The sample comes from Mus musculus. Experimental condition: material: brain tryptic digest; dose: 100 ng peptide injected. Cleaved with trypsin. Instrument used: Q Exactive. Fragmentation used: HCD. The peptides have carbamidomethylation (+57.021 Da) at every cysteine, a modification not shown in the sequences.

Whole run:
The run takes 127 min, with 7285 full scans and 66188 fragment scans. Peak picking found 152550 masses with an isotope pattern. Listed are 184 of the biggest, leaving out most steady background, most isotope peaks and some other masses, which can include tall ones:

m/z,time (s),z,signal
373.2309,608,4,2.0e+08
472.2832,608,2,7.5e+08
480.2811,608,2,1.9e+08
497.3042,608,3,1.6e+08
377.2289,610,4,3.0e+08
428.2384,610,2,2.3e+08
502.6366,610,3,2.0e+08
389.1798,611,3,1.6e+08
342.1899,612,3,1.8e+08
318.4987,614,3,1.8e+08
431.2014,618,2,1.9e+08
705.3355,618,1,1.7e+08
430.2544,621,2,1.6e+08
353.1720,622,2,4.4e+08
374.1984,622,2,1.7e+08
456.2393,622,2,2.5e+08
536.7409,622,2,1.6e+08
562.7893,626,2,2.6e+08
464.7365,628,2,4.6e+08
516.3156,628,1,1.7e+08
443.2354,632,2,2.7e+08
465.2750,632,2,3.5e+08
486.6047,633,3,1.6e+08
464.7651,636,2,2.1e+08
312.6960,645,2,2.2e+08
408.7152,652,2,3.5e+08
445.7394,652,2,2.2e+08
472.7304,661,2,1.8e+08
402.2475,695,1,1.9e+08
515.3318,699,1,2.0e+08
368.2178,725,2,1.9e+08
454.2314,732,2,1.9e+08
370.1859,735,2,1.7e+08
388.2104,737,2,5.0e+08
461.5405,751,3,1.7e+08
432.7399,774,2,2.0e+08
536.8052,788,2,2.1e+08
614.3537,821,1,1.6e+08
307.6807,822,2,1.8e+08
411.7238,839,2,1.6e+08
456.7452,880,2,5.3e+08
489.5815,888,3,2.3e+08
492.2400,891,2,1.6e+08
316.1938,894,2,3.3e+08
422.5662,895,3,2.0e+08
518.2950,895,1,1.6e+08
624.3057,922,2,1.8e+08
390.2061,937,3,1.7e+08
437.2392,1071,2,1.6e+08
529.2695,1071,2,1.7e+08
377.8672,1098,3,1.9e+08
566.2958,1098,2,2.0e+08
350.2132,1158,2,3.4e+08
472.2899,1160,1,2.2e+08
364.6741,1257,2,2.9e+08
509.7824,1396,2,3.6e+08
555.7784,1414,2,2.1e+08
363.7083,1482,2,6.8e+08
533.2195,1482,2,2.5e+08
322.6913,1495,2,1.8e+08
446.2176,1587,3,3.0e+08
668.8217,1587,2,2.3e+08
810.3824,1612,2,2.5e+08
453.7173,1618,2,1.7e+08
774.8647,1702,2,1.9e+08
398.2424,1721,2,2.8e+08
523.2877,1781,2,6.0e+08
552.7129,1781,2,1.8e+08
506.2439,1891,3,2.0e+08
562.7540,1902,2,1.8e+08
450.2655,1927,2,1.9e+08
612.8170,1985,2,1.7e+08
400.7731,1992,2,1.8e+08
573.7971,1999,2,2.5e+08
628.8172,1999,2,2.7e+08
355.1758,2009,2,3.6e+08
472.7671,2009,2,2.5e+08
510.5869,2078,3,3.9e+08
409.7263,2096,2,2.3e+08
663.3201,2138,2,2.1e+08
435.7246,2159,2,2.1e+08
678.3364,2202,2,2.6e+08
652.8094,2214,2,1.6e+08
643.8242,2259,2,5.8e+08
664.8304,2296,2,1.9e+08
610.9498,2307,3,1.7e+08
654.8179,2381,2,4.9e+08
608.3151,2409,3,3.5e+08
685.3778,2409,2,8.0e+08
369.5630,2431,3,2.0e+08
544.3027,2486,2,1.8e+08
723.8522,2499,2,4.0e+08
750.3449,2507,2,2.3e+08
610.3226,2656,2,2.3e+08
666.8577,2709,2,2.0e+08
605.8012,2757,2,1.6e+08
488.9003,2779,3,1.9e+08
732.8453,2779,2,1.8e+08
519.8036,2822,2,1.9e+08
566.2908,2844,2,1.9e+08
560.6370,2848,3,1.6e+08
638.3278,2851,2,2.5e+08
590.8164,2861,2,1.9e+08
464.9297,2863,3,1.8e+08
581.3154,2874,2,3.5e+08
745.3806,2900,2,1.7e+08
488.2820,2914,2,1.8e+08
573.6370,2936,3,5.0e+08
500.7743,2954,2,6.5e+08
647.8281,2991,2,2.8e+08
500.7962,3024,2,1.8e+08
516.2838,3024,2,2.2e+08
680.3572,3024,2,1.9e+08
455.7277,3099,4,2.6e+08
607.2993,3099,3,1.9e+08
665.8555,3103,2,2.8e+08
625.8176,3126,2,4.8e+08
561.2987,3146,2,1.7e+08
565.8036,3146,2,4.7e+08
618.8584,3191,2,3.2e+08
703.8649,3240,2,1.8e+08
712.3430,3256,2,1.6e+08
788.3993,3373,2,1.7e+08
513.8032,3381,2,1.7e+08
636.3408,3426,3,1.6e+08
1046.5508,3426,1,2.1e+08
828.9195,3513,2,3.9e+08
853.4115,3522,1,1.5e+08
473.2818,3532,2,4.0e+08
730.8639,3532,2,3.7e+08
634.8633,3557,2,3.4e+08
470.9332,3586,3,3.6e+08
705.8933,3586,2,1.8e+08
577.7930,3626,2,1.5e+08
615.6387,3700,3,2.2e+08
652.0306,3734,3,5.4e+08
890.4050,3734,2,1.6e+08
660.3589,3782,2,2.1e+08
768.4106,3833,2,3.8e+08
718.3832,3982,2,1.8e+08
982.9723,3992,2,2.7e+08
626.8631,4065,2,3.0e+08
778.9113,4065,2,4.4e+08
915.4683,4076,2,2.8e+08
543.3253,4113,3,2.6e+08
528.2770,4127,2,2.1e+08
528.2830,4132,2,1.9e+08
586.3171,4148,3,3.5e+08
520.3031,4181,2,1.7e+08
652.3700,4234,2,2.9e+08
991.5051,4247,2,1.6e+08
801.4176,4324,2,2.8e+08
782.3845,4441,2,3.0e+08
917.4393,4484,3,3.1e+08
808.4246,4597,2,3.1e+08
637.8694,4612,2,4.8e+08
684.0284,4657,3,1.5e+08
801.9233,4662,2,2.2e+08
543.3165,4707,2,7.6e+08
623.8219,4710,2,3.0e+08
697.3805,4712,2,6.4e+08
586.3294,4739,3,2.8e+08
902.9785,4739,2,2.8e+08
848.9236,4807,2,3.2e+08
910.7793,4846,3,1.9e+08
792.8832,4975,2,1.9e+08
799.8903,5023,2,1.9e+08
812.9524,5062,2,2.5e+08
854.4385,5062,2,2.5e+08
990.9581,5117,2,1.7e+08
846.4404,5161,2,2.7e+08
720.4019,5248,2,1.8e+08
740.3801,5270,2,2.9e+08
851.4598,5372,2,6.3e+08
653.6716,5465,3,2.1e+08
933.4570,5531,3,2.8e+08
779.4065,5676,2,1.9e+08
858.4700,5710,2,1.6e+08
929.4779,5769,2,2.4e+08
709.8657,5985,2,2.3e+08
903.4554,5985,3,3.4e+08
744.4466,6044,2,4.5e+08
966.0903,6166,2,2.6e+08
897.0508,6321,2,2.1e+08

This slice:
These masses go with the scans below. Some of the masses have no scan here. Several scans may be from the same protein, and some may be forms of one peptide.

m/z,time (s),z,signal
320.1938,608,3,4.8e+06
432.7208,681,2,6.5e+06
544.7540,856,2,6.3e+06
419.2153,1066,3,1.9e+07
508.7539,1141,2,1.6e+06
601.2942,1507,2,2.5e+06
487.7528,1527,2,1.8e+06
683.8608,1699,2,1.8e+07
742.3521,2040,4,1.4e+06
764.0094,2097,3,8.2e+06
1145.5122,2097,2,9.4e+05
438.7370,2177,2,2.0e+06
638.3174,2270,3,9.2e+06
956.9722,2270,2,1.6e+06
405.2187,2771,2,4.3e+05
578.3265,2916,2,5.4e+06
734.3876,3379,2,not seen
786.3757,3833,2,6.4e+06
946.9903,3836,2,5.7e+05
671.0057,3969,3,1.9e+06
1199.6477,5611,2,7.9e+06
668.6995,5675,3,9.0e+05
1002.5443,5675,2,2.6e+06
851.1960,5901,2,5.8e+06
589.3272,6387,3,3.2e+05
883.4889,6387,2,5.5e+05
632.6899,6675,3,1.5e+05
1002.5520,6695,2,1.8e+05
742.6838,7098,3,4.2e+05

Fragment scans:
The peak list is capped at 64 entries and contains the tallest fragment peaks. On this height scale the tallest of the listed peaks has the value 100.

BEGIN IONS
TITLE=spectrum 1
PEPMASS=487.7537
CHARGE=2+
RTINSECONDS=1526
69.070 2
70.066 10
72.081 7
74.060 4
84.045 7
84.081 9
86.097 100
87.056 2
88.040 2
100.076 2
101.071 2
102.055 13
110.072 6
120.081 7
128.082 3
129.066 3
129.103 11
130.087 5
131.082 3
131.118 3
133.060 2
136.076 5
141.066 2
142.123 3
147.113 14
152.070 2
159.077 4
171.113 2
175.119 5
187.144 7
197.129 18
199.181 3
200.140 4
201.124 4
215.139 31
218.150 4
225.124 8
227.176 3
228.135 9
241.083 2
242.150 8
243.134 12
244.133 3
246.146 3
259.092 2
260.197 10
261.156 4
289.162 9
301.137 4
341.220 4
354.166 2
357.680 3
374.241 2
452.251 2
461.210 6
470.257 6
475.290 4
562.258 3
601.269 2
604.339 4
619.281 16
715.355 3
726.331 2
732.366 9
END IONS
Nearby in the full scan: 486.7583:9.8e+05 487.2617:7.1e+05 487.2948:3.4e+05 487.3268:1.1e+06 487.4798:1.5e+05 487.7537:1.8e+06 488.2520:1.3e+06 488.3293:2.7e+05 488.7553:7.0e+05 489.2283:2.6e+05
Fragment ions:
175.119  y1
289.162  y2
461.210  y4
562.258  y5
619.281  y6
732.366  y7
243.134  b2
601.269  y6-H2O
301.137  y6-H2O 2+
357.680  y7-H2O 2+
225.124  b2-H2O
102.055  a1
215.139  a2
131.082  internal-GT-CO
141.066  internal-GT-H2O
159.077  internal-GT
171.113  internal-LG
199.181  internal-LL-CO
227.176  internal-LL
74.060  imm(T)
84.045  imm(E-H2O)
86.097  imm(L/I)
87.056  imm(N)
88.040  imm(D)
Sequences that fit:
1) ELLGTGDNR (prob. 99%)

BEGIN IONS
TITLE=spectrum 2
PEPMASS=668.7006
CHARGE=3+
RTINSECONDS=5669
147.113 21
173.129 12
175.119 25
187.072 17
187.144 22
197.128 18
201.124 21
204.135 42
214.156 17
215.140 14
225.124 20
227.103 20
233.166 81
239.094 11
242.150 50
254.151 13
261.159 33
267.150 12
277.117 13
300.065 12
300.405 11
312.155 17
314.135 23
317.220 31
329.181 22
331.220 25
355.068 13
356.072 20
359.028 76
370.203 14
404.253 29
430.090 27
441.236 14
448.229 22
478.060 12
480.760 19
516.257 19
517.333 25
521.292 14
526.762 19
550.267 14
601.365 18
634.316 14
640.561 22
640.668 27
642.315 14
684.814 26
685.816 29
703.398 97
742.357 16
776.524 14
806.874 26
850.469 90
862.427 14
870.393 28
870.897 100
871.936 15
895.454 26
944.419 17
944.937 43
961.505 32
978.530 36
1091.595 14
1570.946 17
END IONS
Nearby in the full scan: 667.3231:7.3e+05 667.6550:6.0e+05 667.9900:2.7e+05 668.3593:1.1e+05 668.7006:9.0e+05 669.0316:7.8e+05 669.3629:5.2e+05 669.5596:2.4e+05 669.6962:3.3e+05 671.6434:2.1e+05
Fragment ions:
147.113  y1
204.135  y2
317.220  y3
404.253  y4
517.333  y5
703.398  y7
850.469  y8
978.530  y9
1091.595  y10
242.150  b2
329.181  b3
642.315  b6
961.505  y9-NH3
480.760  y9-H2O 2+
225.124  b2-NH3
312.155  b3-NH3
895.454  b9-H2O
214.156  a2
314.135  internal-SPE
Sequences that fit:
1) QLSPESLGTLQFGELSLGK (prob. 99%)

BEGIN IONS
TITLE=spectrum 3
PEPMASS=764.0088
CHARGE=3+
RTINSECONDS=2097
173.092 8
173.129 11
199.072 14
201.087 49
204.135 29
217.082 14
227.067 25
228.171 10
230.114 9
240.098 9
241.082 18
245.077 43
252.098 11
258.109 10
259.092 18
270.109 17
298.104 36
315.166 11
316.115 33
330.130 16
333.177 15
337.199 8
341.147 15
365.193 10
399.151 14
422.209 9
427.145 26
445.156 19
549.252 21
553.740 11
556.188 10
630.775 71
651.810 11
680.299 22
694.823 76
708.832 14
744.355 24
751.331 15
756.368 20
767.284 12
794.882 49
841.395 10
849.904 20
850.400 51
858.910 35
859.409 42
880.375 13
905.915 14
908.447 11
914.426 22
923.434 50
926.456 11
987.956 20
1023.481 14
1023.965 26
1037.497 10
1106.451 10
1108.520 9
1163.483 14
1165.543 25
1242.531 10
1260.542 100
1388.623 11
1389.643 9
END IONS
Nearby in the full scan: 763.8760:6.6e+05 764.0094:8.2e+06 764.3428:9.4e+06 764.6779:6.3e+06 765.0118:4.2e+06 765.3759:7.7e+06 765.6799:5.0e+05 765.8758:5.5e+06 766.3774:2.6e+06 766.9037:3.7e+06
Fragment ions:
204.135  y2
333.177  y3
549.252  y5
680.299  y6
751.331  y7
880.375  y8
553.740  y10 2+
1163.483  y11
1260.542  y12
630.775  y12 2+
1388.623  y13
694.823  y13 2+
744.355  y14 2+
794.882  y15 2+
858.910  y16 2+
923.434  y17 2+
987.956  y18 2+
1023.481  y19 2+
245.077  b2
316.115  b3
445.156  b4
315.166  y3-H2O
1242.531  y12-H2O
849.904  y16-H2O 2+
850.400  y16-NH3 2+
914.426  y17-H2O 2+
227.067  b2-H2O
298.104  b3-H2O
427.145  b4-H2O
556.188  b5-H2O
217.082  a2
173.092  internal-AE-CO
201.087  internal-AE
228.171  internal-VK
230.114  internal-QT
240.098  internal-EQ-H2O
241.082  internal-EE-H2O
258.109  internal-EQ
259.092  internal-EE
330.130  internal-AEE
859.409  y16 2+ iso1
Sequences that fit:
1) EDAEEQTVKPGPEEAMSEEGK (prob. 99%)

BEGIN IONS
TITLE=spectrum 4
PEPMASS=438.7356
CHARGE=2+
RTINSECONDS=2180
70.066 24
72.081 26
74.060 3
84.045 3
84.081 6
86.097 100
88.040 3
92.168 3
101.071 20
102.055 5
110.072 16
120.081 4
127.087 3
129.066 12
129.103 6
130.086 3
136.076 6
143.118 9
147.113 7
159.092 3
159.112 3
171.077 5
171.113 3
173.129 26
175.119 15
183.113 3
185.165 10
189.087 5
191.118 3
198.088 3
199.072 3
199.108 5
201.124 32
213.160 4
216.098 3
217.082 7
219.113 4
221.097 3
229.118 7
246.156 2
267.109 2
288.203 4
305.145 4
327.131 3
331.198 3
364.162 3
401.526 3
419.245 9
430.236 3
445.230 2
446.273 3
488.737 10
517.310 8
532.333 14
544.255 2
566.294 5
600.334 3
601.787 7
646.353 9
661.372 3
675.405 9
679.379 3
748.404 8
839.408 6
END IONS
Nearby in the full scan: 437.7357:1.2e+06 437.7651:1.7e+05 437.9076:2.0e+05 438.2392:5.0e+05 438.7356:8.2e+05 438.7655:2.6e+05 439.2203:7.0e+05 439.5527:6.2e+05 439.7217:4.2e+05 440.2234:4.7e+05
Fragment ions:
175.119  y1
288.203  y2
419.245  y3
532.333  y4
661.372  y5
748.404  y6
129.066  b2
216.098  b3
198.088  b3-H2O
327.131  b4-H2O
101.071  a2
84.045  imm(E-H2O)
86.097  imm(L/I)
102.055  imm(E)
Sequences that fit:
1) GASEIMLR (prob. 99%)

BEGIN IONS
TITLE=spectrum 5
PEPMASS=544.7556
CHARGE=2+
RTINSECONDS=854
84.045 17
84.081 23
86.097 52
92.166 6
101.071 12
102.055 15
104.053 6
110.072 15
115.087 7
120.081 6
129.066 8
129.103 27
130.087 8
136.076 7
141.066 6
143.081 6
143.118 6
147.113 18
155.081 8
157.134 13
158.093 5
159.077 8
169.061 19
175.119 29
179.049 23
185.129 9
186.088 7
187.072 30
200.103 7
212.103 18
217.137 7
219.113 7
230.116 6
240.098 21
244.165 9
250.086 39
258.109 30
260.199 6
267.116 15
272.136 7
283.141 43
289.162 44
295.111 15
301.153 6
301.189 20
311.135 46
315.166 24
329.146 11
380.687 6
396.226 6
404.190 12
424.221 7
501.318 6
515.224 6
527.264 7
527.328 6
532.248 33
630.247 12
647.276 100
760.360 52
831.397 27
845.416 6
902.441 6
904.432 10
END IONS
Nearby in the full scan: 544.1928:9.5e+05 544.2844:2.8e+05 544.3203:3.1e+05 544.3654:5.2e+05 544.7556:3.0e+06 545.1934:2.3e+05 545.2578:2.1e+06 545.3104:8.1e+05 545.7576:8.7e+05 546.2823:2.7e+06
Fragment ions:
175.119  y1
289.162  y2
404.190  y3
532.248  y4
647.276  y5
760.360  y6
380.687  y6 2+
831.397  y7
902.441  y8
187.072  b2
258.109  b3
329.146  b4
158.093  y1-NH3
272.136  y2-NH3
515.224  y4-NH3
630.247  y5-NH3
169.061  b2-H2O
240.098  b3-H2O
311.135  b4-H2O
424.221  b5-H2O
102.055  a1
159.077  a2
230.116  a3
301.153  a4
115.087  internal-AA-CO
129.066  internal-GA
143.081  internal-AA
157.134  internal-AL-CO
185.129  internal-AL
200.103  internal-GAA
84.045  imm(E-H2O)
86.097  imm(L/I)
101.071  imm(Q)
Sequences that fit:
1) EGAALDQDNR (prob. 99%)

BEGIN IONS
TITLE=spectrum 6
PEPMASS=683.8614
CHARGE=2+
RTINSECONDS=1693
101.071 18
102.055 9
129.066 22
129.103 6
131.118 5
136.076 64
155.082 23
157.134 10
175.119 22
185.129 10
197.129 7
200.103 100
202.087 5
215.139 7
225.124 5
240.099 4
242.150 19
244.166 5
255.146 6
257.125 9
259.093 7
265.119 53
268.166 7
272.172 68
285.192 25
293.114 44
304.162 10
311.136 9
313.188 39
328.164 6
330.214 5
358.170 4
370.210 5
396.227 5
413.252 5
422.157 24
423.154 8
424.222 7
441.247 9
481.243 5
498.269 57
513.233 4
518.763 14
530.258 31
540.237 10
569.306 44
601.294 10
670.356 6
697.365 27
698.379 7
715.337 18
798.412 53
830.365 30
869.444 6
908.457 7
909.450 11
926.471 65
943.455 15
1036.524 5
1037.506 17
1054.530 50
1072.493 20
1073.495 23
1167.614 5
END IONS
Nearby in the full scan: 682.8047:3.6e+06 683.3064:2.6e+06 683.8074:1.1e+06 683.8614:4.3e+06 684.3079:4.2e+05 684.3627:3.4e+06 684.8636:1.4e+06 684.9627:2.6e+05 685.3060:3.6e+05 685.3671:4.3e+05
Fragment ions:
175.119  y1
272.172  y2
498.269  y4
697.365  y6
926.471  y8
1054.530  y9
1167.614  y10
129.066  b2
200.103  b3
313.188  b4
441.247  b5
569.306  b6
670.356  b7
798.412  b8
869.444  b9
255.146  y2-NH3
481.243  y4-NH3
908.457  y8-H2O
909.450  y8-NH3
1036.524  y9-H2O
1037.506  y9-NH3
518.763  y9-H2O 2+
424.222  b5-NH3
101.071  a2
285.192  a4
413.252  a5
157.134  internal-AL-CO
185.129  internal-AL
242.150  internal-LQ
257.125  internal-QQ
358.170  internal-QQT
370.210  internal-LQQ
102.055  imm(E)
Sequences that fit:
1) GAALQQTQAPEPR (prob. 99%)

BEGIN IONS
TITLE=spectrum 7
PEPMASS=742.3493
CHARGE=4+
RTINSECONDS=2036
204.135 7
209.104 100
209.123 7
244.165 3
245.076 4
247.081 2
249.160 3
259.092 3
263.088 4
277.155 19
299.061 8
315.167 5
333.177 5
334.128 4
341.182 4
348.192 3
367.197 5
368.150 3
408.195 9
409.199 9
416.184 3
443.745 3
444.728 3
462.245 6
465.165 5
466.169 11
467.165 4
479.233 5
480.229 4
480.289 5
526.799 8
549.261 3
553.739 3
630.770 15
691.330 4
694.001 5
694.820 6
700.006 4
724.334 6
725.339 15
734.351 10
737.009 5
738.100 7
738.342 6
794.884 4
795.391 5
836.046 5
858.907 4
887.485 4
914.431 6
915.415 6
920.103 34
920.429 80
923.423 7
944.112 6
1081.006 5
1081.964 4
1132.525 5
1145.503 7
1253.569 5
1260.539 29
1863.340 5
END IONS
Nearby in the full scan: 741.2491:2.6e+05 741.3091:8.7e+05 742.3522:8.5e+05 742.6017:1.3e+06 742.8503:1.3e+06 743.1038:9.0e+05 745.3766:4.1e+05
Against scan 3, this peptide measures about 676.36 Da heavier. Recurring here: that scan's y5, y10 2+, y12, y12 2+, y13 2+, y15 2+, y16 2+ and y17 2+.
Fragment ions:
204.135  y2
333.177  y3
549.261  y5
553.739  y10 2+
1260.539  y12
630.770  y12 2+
694.820  y13 2+
794.884  y15 2+
858.907  y16 2+
923.423  y17 2+
1145.503  y21 2+
920.103  y26 3+
209.104  b2
462.245  b5
315.167  y3-H2O
914.431  y17-H2O 2+
738.100  precursor-NH3 4+
245.076  internal-ED
259.092  internal-EE
341.182  internal-PGVS
795.391  y15 2+ iso1
Sequences that fit:
1) HAPGVSKEDAEEQTVKPGPEEAMSEEGK (prob. 90%)

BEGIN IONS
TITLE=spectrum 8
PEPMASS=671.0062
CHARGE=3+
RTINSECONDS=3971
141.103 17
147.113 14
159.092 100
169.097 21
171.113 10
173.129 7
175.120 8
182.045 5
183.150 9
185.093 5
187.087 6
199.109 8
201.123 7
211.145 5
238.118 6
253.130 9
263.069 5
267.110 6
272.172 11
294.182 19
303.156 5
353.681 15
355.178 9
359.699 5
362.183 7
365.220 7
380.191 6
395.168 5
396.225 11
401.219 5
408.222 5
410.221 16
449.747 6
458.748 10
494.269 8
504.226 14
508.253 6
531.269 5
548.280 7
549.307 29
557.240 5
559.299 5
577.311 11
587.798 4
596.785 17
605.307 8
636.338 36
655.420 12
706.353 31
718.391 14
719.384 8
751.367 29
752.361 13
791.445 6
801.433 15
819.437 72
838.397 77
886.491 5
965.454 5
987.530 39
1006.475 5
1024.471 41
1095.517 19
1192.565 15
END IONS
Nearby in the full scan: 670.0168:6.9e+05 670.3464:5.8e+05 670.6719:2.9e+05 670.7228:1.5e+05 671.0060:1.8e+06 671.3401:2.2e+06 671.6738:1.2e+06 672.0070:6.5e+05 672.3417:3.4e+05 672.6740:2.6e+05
Fragment ions:
147.113  y1
294.182  y2
365.220  y3
549.307  y5
636.338  y6
751.367  y7
838.397  y8
1024.471  y9
1095.517  y10
1192.565  y11
596.785  y11 2+
199.109  b2
577.311  b5
706.353  b6
353.681  b6 2+
819.437  b7
410.221  b7 2+
458.748  b8 2+
987.530  b9
494.269  b9 2+
1006.475  y9-H2O
504.226  y9-NH3 2+
559.299  b5-H2O
801.433  b7-H2O
401.219  b7-H2O 2+
449.747  b8-H2O 2+
171.113  a2
791.445  a7
141.103  internal-PA-CO
169.097  internal-PA
183.150  internal-PL-CO
185.093  internal-SP
211.145  internal-PL
267.110  internal-HE
355.178  internal-PAW
362.183  internal-HEL-H2O
380.191  internal-HEL
395.168  internal-QHE
508.253  internal-LQHE
557.240  internal-PAWSD
605.307  internal-PLQHE
718.391  internal-PLQHEL
159.092  imm(W)
Sequences that fit:
1) TPLQHELPAWSDSPSAFK (prob. 99%)

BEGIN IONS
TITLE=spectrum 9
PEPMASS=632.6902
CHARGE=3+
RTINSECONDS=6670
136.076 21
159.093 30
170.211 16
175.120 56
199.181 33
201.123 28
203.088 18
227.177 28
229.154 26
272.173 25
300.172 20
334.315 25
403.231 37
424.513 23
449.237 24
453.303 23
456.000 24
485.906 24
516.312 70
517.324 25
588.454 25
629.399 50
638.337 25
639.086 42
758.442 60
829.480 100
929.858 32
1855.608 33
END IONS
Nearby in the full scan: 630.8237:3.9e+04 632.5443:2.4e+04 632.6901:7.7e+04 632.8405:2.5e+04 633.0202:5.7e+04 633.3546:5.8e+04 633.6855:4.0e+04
Fragment ions:
175.120  y1
403.231  y3
516.312  y4
629.399  y5
758.442  y6
829.480  y7
300.172  b2
272.173  a2
199.181  internal-LL-CO
227.177  internal-LL
159.093  imm(W)
Sequences that fit:
1) WLLLCNPGLAEIIVER (prob. 90%)

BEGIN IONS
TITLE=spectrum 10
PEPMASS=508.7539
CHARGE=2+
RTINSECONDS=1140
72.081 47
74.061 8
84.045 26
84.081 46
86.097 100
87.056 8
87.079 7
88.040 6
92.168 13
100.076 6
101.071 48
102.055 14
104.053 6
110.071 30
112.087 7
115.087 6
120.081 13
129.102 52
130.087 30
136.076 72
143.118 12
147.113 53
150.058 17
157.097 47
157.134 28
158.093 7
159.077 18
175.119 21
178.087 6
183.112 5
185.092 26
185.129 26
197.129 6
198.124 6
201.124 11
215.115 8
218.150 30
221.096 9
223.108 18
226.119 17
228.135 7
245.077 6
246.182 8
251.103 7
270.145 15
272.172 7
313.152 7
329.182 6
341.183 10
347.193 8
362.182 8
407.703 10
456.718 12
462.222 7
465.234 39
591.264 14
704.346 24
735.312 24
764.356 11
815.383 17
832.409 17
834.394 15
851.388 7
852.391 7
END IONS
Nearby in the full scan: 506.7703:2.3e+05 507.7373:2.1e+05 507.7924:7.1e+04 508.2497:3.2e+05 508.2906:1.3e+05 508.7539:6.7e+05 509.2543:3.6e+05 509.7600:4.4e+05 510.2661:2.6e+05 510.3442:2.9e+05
Fragment ions:
147.113  y1
218.150  y2
347.193  y3
462.222  y4
591.264  y5
704.346  y6
832.409  y7
465.234  y8 2+
185.092  b2
313.152  b3
129.102  y1-H2O
130.087  y1-NH3
201.124  y2-NH3
329.182  y3-H2O
815.383  y7-NH3
407.703  y7-H2O 2+
456.718  y8-NH3 2+
157.097  a2
84.045  imm(E-H2O)
84.081  imm(K-NH3)
86.097  imm(L/I)
88.040  imm(D)
101.071  imm(Q)
102.055  imm(E)
Sequences that fit:
1) SPQLEDEAK (prob. 99%)

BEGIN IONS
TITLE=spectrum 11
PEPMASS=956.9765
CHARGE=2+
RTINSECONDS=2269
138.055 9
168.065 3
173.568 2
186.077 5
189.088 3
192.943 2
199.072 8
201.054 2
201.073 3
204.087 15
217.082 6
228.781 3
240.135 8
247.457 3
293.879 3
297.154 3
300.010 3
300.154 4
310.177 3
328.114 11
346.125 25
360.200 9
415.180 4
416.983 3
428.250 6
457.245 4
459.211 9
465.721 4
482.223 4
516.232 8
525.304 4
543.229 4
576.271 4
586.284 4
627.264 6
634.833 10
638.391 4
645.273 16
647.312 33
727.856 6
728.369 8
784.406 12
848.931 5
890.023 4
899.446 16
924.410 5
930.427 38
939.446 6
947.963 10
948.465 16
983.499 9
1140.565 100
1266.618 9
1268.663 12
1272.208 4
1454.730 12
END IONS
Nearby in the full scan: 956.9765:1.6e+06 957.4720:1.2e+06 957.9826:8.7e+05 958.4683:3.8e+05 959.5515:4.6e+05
Fragment ions:
360.200  y3
576.271  y5
647.312  y6
930.427  y9
465.721  y9 2+
1140.565  y11
1268.663  y12
634.833  y12 2+
1454.730  y14
727.856  y14 2+
784.406  y15 2+
848.931  y16 2+
899.446  y17 2+
217.082  b2
346.125  b3
459.211  b4
516.232  b5
645.273  b6
983.499  b9
1266.618  b12
199.072  b2-H2O
328.114  b3-H2O
627.264  b6-H2O
189.088  a2
947.963  precursor-H2O 2+
948.465  precursor-NH3 2+
300.154  internal-ELG
428.250  internal-LGEK
Sequences that fit:
1) DTELGEKPLPADASEQGR (prob. 99%)

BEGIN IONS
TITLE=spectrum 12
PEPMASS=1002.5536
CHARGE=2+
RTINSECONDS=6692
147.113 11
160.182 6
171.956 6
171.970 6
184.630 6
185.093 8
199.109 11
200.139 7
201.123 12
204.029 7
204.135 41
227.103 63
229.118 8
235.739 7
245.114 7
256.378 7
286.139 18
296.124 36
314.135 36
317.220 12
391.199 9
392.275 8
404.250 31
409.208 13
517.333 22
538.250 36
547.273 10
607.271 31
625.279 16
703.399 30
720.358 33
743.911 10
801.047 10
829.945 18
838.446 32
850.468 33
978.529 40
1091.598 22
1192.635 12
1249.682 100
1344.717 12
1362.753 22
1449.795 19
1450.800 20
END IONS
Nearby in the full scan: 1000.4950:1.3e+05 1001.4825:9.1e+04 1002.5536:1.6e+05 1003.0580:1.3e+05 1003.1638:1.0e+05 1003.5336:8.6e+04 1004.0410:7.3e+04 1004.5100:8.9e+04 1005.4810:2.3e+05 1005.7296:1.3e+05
The same neutral mass as scan 2, at another charge, but 17 min later. The peaks in common include that scan's y2, y3, y4, y5, y7, y8, y9 and y10.
Fragment ions:
147.113  y1
204.135  y2
317.220  y3
404.250  y4
517.333  y5
703.399  y7
850.468  y8
978.529  y9
1091.598  y10
1249.682  y12
1362.753  y13
1449.795  y14
838.446  y16 2+
829.945  y16-NH3 2+
409.208  b4-NH3
538.250  b5-NH3
625.279  b6-NH3
185.093  internal-SP
199.109  internal-PE-CO
201.123  internal-LS
227.103  internal-PE
296.124  internal-SPE-H2O
314.135  internal-SPE
1450.800  y14 iso1
Sequences that fit:
1) QLSPESLGTLQFGELSLGK (prob. 90%)

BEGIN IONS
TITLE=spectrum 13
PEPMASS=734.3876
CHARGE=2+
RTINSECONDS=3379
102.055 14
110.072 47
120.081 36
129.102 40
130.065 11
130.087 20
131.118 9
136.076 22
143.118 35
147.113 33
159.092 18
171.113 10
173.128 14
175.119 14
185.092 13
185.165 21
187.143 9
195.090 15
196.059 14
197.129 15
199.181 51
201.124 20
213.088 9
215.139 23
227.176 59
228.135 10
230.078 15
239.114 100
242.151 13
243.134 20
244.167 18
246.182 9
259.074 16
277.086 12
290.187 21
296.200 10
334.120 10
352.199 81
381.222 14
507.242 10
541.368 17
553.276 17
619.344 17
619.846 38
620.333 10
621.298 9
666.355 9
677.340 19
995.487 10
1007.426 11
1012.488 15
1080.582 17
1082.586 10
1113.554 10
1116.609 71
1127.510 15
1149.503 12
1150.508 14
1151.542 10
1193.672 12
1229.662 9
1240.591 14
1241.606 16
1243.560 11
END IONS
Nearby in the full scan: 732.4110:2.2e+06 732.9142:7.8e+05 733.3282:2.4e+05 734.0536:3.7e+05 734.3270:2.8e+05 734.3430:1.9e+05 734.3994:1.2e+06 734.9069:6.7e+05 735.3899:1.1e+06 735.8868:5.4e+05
Fragment ions:
147.113  y1
244.167  y2
381.222  y3
553.276  y5
666.355  y6
1012.488  y9
1127.510  y10
1240.591  y11
677.340  y12 2+
227.176  b2
129.102  y1-H2O
130.087  y1-NH3
199.181  a2
110.072  imm(H)
1241.606  y11 iso1
Sequences that fit:
1) LLLDSCVIGDHPK with an M+1 precursor (prob. 99%)

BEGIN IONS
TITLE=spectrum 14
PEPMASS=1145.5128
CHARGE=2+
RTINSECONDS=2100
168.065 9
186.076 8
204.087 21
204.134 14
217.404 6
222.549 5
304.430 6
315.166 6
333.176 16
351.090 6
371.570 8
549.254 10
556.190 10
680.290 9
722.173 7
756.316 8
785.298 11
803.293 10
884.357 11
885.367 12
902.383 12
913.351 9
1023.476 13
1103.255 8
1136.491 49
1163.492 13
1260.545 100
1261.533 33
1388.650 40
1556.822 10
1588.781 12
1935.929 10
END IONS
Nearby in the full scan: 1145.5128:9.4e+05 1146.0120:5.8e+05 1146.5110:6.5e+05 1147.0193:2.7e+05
Same neutral mass as scan 3, in a different charge state and at about the same time. Shared peaks include that scan's y2, y3, y5, y6, y11, y12, y13 and y19 2+.
Fragment ions:
204.134  y2
333.176  y3
549.254  y5
680.290  y6
1163.492  y11
1260.545  y12
1388.650  y13
1588.781  y15
1023.476  y19 2+
803.293  b7
902.383  b8
315.166  y3-H2O
556.190  b5-H2O
785.298  b7-H2O
884.357  b8-H2O
1136.491  precursor-H2O 2+
Sequences that fit:
1) EDAEEQTVKPGPEEAMSEEGK (prob. 99%)

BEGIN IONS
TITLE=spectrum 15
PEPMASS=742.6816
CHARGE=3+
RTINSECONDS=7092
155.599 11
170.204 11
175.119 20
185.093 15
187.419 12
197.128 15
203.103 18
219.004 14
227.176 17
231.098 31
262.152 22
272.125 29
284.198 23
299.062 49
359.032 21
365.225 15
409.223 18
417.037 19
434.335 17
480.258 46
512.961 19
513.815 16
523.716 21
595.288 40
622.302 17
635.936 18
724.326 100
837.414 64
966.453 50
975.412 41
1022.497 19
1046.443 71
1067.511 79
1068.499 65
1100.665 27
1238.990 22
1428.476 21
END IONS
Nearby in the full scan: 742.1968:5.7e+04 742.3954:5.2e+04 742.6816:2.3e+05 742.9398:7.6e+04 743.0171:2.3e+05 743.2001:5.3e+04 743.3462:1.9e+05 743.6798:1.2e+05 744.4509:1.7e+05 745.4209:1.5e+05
Fragment ions:
175.119  y1
262.152  y2
409.223  y3
480.258  y4
595.288  y5
724.326  y6
837.414  y7
966.453  y8
1067.511  y9
185.093  b2
975.412  b10
1046.443  b11
203.103  internal-TE-CO
231.098  internal-TE
272.125  internal-PSS
Sequences that fit:
1) SPAPSSDFADAITELEDAFSR (prob. 99%)

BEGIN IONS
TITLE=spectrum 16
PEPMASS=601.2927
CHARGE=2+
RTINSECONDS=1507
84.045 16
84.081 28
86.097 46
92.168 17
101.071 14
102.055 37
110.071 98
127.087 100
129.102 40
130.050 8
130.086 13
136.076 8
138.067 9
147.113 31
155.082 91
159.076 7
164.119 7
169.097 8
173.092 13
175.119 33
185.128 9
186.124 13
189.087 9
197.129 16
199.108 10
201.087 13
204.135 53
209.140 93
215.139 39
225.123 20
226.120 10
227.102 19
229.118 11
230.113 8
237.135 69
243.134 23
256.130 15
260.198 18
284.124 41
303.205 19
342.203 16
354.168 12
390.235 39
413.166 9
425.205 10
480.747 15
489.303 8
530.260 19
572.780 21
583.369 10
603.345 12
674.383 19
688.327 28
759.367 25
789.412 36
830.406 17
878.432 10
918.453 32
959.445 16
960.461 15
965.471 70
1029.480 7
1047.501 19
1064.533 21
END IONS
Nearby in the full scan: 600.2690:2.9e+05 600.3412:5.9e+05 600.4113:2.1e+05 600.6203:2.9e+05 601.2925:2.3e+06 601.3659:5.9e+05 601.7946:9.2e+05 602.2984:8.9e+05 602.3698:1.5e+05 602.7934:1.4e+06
Fragment ions:
147.113  y1
204.135  y2
303.205  y3
390.235  y4
489.303  y5
603.345  y6
674.383  y7
789.412  y8
918.453  y9
1047.501  y10
572.780  y11 2+
155.082  b2
284.124  b3
413.166  b4
129.102  y1-H2O
130.086  y1-NH3
186.124  y2-H2O
1029.480  y10-H2O
127.087  a2
256.130  a3
84.045  imm(E-H2O)
84.081  imm(K-NH3)
102.055  imm(E)
Sequences that fit:
1) GPEEDANVSVGK (prob. 99%)

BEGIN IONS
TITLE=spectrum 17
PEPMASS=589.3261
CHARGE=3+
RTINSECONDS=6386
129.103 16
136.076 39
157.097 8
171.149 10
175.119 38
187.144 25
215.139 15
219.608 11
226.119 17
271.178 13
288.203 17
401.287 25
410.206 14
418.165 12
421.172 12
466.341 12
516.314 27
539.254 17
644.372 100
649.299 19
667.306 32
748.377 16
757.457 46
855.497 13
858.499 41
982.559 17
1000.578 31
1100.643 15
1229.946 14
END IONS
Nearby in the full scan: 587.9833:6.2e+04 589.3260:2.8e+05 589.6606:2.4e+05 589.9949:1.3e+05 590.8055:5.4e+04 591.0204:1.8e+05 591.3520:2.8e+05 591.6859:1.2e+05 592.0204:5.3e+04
Fragment ions:
175.119  y1
288.203  y2
401.287  y3
516.314  y4
644.372  y5
757.457  y6
858.499  y7
1000.578  y9
421.172  b3
667.306  b5
271.178  y2-NH3
982.559  y9-H2O
649.299  b5-H2O
187.144  internal-TL-CO
215.139  internal-TL
410.206  internal-YFV
136.076  imm(Y)
Sequences that fit:
1) QEYFVVAATLQDIIR (prob. 99%)

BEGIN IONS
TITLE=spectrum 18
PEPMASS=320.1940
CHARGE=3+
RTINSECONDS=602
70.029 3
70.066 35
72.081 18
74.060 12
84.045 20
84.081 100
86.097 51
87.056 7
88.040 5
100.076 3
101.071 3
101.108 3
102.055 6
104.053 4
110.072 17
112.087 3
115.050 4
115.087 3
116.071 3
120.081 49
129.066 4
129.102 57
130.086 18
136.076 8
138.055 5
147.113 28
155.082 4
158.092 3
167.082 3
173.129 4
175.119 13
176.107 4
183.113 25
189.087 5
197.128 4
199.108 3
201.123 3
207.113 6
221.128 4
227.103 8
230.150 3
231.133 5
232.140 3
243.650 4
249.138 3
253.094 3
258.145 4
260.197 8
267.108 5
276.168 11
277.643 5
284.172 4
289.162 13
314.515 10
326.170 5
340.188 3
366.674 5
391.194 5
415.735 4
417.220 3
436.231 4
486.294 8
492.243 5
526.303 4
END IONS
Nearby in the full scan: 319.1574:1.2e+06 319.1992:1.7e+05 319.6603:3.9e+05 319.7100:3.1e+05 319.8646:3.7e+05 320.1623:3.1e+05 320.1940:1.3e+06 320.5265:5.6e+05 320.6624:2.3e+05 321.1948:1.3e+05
Fragment ions:
147.113  y1
74.060  y1 2+
260.197  y2
486.294  y4
243.650  y4 2+
415.735  y7 2+
129.102  y1-H2O
130.086  y1-NH3
227.103  b2-NH3
101.108  a1
314.515  precursor-NH3 3+
340.188  internal-PEL
70.066  imm(P)
84.045  imm(E-H2O)
84.081  imm(K-NH3)
86.097  imm(L/I)
88.040  imm(D)
102.055  imm(E)
Sequences that fit:
1) KDTKPELK (prob. 95%)

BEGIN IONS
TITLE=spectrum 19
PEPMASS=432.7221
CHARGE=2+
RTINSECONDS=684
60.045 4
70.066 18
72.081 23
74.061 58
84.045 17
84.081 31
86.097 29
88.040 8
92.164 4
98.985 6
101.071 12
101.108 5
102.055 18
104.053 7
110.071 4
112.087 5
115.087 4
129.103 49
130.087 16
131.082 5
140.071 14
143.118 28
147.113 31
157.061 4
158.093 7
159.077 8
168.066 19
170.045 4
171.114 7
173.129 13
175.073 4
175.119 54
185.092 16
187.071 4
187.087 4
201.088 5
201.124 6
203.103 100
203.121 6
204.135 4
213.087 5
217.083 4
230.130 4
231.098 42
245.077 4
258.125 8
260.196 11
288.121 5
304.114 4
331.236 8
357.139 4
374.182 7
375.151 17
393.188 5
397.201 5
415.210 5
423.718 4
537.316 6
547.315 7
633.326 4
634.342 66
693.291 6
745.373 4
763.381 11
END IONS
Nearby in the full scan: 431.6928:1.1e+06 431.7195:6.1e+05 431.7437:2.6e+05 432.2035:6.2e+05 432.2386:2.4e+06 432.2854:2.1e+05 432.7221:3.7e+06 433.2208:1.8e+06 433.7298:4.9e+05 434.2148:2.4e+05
Fragment ions:
147.113  y1
260.196  y2
331.236  y3
547.315  y5
634.342  y6
763.381  y7
231.098  b2
129.103  y1-H2O
130.087  y1-NH3
745.373  y7-H2O
213.087  b2-H2O
74.061  a1
203.103  a2
423.718  precursor-H2O 2+
157.061  internal-SS-H2O
175.073  internal-SS
201.088  internal-EA
217.083  internal-ES
288.121  internal-SEA
304.114  internal-ESS
375.151  internal-SSEA
60.045  imm(S)
84.045  imm(E-H2O)
84.081  imm(K-NH3)
86.097  imm(L/I)
101.108  imm(K)
102.055  imm(E)
Sequences that fit:
1) TESSEALK (prob. 99%)

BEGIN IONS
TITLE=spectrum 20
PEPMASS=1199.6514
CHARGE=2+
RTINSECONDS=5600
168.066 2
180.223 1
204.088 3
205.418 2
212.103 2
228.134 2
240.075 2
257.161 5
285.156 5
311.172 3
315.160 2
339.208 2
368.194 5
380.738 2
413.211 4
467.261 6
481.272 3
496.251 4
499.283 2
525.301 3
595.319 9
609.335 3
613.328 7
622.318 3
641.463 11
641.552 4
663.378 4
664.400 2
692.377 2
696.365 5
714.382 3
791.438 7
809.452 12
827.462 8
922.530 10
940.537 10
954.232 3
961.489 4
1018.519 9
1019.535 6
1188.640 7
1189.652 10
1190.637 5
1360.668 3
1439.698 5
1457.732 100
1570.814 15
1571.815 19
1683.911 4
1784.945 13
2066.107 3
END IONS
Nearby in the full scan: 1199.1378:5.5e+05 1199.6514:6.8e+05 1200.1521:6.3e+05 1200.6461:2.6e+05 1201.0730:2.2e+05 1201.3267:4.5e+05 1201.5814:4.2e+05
Fragment ions:
1360.668  y12
1457.732  y13
1570.814  y14
1683.911  y15
714.382  b6
827.462  b7
940.537  b8
1439.698  y13-H2O
696.365  b6-H2O
809.452  b7-H2O
922.530  b8-H2O
1190.637  precursor-NH3 2+
1571.815  y14 iso1
Sequences that fit:
1) N[Deamidated]LELKDLLPYGFAIHHAGMTR with an M+1 precursor (prob. 60%)

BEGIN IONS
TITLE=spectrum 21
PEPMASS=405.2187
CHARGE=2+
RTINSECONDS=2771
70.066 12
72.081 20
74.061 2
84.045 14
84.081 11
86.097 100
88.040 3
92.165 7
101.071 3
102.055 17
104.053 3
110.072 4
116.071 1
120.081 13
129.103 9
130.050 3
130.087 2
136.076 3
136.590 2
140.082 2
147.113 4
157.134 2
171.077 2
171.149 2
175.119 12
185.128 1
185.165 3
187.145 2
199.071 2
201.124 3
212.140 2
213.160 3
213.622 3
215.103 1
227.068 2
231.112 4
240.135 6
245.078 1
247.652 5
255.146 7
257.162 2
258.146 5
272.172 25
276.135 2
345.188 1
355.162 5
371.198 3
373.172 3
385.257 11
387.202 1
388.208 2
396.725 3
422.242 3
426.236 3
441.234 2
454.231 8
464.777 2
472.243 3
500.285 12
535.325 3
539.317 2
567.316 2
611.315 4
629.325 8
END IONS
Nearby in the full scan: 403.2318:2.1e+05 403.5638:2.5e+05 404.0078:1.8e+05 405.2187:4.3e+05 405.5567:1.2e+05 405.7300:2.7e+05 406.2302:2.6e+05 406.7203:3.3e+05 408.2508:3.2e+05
Fragment ions: no ion series assigned
Sequences that fit: no reliable match
Seems to contain ions of: EKDVLEDIPR, charge 3, m/z 405.22; its peaks: y1 175.119, b2 258.146, y2 272.172, b3 373.172, y3 385.257, b4 472.243, y4 500.285, y5 629.325

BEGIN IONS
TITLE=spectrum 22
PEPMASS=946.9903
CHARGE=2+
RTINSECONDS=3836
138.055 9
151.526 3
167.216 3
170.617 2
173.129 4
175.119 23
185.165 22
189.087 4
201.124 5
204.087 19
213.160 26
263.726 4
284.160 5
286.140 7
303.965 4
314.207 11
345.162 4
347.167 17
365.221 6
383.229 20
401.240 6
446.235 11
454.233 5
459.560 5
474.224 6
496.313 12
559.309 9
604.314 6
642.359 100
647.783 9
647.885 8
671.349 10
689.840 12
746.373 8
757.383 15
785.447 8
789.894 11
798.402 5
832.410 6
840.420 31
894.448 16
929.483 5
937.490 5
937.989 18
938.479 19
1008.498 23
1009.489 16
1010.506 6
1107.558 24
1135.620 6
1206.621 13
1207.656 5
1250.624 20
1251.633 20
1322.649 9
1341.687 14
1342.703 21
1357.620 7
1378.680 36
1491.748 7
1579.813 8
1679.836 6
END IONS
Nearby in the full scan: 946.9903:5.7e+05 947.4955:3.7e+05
Fragment ions:
175.119  y1
347.167  y3
446.235  y4
642.359  y6
757.383  y7
894.448  y8
1008.498  y9
1107.558  y10
1206.621  y11
1378.680  y13
689.840  y13 2+
1491.748  y14
746.373  y14 2+
789.894  y15 2+
1679.836  y16
840.420  y16 2+
213.160  b2
314.207  b3
401.240  b4
785.447  b8
1135.620  b11
1250.624  b12
383.229  b4-H2O
496.313  b5-H2O
559.309  b11-H2O 2+
185.165  a2
937.490  precursor-H2O 2+
937.989  precursor-NH3 2+
173.129  internal-VT-CO
189.087  internal-TS
201.124  internal-VT
286.140  internal-IGD
1251.633  b12 iso1
Sequences that fit:
1) LVTSIGDVVNHDPVVGDR with an M+1 precursor (prob. 90%)

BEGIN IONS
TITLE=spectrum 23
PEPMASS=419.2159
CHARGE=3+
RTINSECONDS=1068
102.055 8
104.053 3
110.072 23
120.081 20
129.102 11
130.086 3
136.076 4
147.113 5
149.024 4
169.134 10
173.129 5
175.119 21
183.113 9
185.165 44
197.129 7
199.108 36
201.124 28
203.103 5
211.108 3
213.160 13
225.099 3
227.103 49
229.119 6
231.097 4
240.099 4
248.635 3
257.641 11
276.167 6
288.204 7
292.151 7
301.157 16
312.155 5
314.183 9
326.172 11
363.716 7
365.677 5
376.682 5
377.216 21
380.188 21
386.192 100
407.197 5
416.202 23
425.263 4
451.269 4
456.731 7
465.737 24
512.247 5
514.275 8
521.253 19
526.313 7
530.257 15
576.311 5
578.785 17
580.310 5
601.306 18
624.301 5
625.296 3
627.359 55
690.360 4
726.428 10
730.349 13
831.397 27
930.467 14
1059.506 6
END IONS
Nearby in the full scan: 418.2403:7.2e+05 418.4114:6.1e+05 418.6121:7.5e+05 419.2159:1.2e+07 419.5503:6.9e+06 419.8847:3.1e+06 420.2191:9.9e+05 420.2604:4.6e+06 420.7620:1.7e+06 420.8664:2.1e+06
Fragment ions:
175.119  y1
276.167  y2
377.216  y3
514.275  y4
257.641  y4 2+
601.306  y5
301.157  y5 2+
730.349  y6
365.677  y6 2+
831.397  y7
416.202  y7 2+
930.467  y8
465.737  y8 2+
1059.506  y9
530.257  y9 2+
578.785  y10 2+
386.192  y10 3+
197.129  b2
326.172  b3
248.635  y4-H2O 2+
292.151  y5-H2O 2+
407.197  y7-H2O 2+
456.731  y8-H2O 2+
521.253  y9-H2O 2+
169.134  a2
102.055  imm(E)
110.072  imm(H)
Sequences that fit:
1) VPEVTESHTTR (prob. 99%)

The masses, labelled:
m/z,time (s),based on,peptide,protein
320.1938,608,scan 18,KDTKPELK,Map1a
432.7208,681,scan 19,TESSEALK,Map1a
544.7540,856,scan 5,EGAALDQDNR,Map1a
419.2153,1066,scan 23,VPEVTESHTTR,Map1a
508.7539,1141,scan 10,SPQLEDEAK,Penk
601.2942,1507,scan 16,GPEEDANVSVGK,Slc6a5
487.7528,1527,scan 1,ELLGTGDNR,Penk
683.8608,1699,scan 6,GAALQQTQAPEPR,Map1a
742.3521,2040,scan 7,HAPGVSKEDAEEQTVKPGPEEAMSEEGK,Map1a
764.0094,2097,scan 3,EDAEEQTVKPGPEEAMSEEGK,Map1a
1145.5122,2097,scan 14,EDAEEQTVKPGPEEAMSEEGK,Map1a
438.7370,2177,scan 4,GASEIMLR,Atp2b4
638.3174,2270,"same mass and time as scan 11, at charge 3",DTELGEKPLPADASEQGR,Map1a
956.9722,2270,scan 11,DTELGEKPLPADASEQGR,Map1a
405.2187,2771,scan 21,unknown,-
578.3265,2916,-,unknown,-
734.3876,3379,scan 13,LLLDSCVIGDHPK with an M+1 precursor,Slc6a5
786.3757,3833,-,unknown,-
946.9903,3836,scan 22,LVTSIGDVVNHDPVVGDR with an M+1 precursor,Pygb
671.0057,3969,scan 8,TPLQHELPAWSDSPSAFK,Nt5dc3
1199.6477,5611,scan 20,N[Deamidated]LELKDLLPYGFAIHHAGMTR with an M+1 precursor (uncertain),"Snrnp200, if the peptide is right"
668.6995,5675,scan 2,QLSPESLGTLQFGELSLGK,Map1a
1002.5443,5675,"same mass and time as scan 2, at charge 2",QLSPESLGTLQFGELSLGK,Map1a
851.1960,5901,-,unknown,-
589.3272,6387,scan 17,QEYFVVAATLQDIIR,Pygb (or a close relative)
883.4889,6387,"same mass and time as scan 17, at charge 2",QEYFVVAATLQDIIR,Pygb (or a close relative)
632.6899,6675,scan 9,WLLLCNPGLAEIIVER,Pygb
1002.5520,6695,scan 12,QLSPESLGTLQFGELSLGK,Map1a
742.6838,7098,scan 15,SPAPSSDFADAITELEDAFSR,Iqsec1

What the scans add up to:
- Scans 1 and 10: 2 peptides of Proenkephalin-A (Penk, P22005). These scans cover residues 159-167 and 197-205 of its 268 residues.
- Scans 2, 3, 5, 6, 7, 11, 12, 14, 18, 19 and 23: 9 peptides of Microtubule-associated protein 1A (Map1a, Q9QYR6). These scans cover residues 382-389, 450-457, 551-568, 1029-1056, 1203-1221, 1438-1450, 1533-1542 and 1905-1915 of its 2776 residues.
- Scans 9, 17 and 22: 3 peptides of Glycogen phosphorylase, brain form (Pygb, Q8CI94). These scans cover residues 296-310, 492-507 and 623-640 of its 843 residues. 1 of the peptides could also come from a close relative.
- Scans 13 and 16: 2 peptides of Sodium- and chloride-dependent glycine transporter 2 (Slc6a5, Q761V0). These scans cover residues 129-140 and 328-340 of its 799 residues.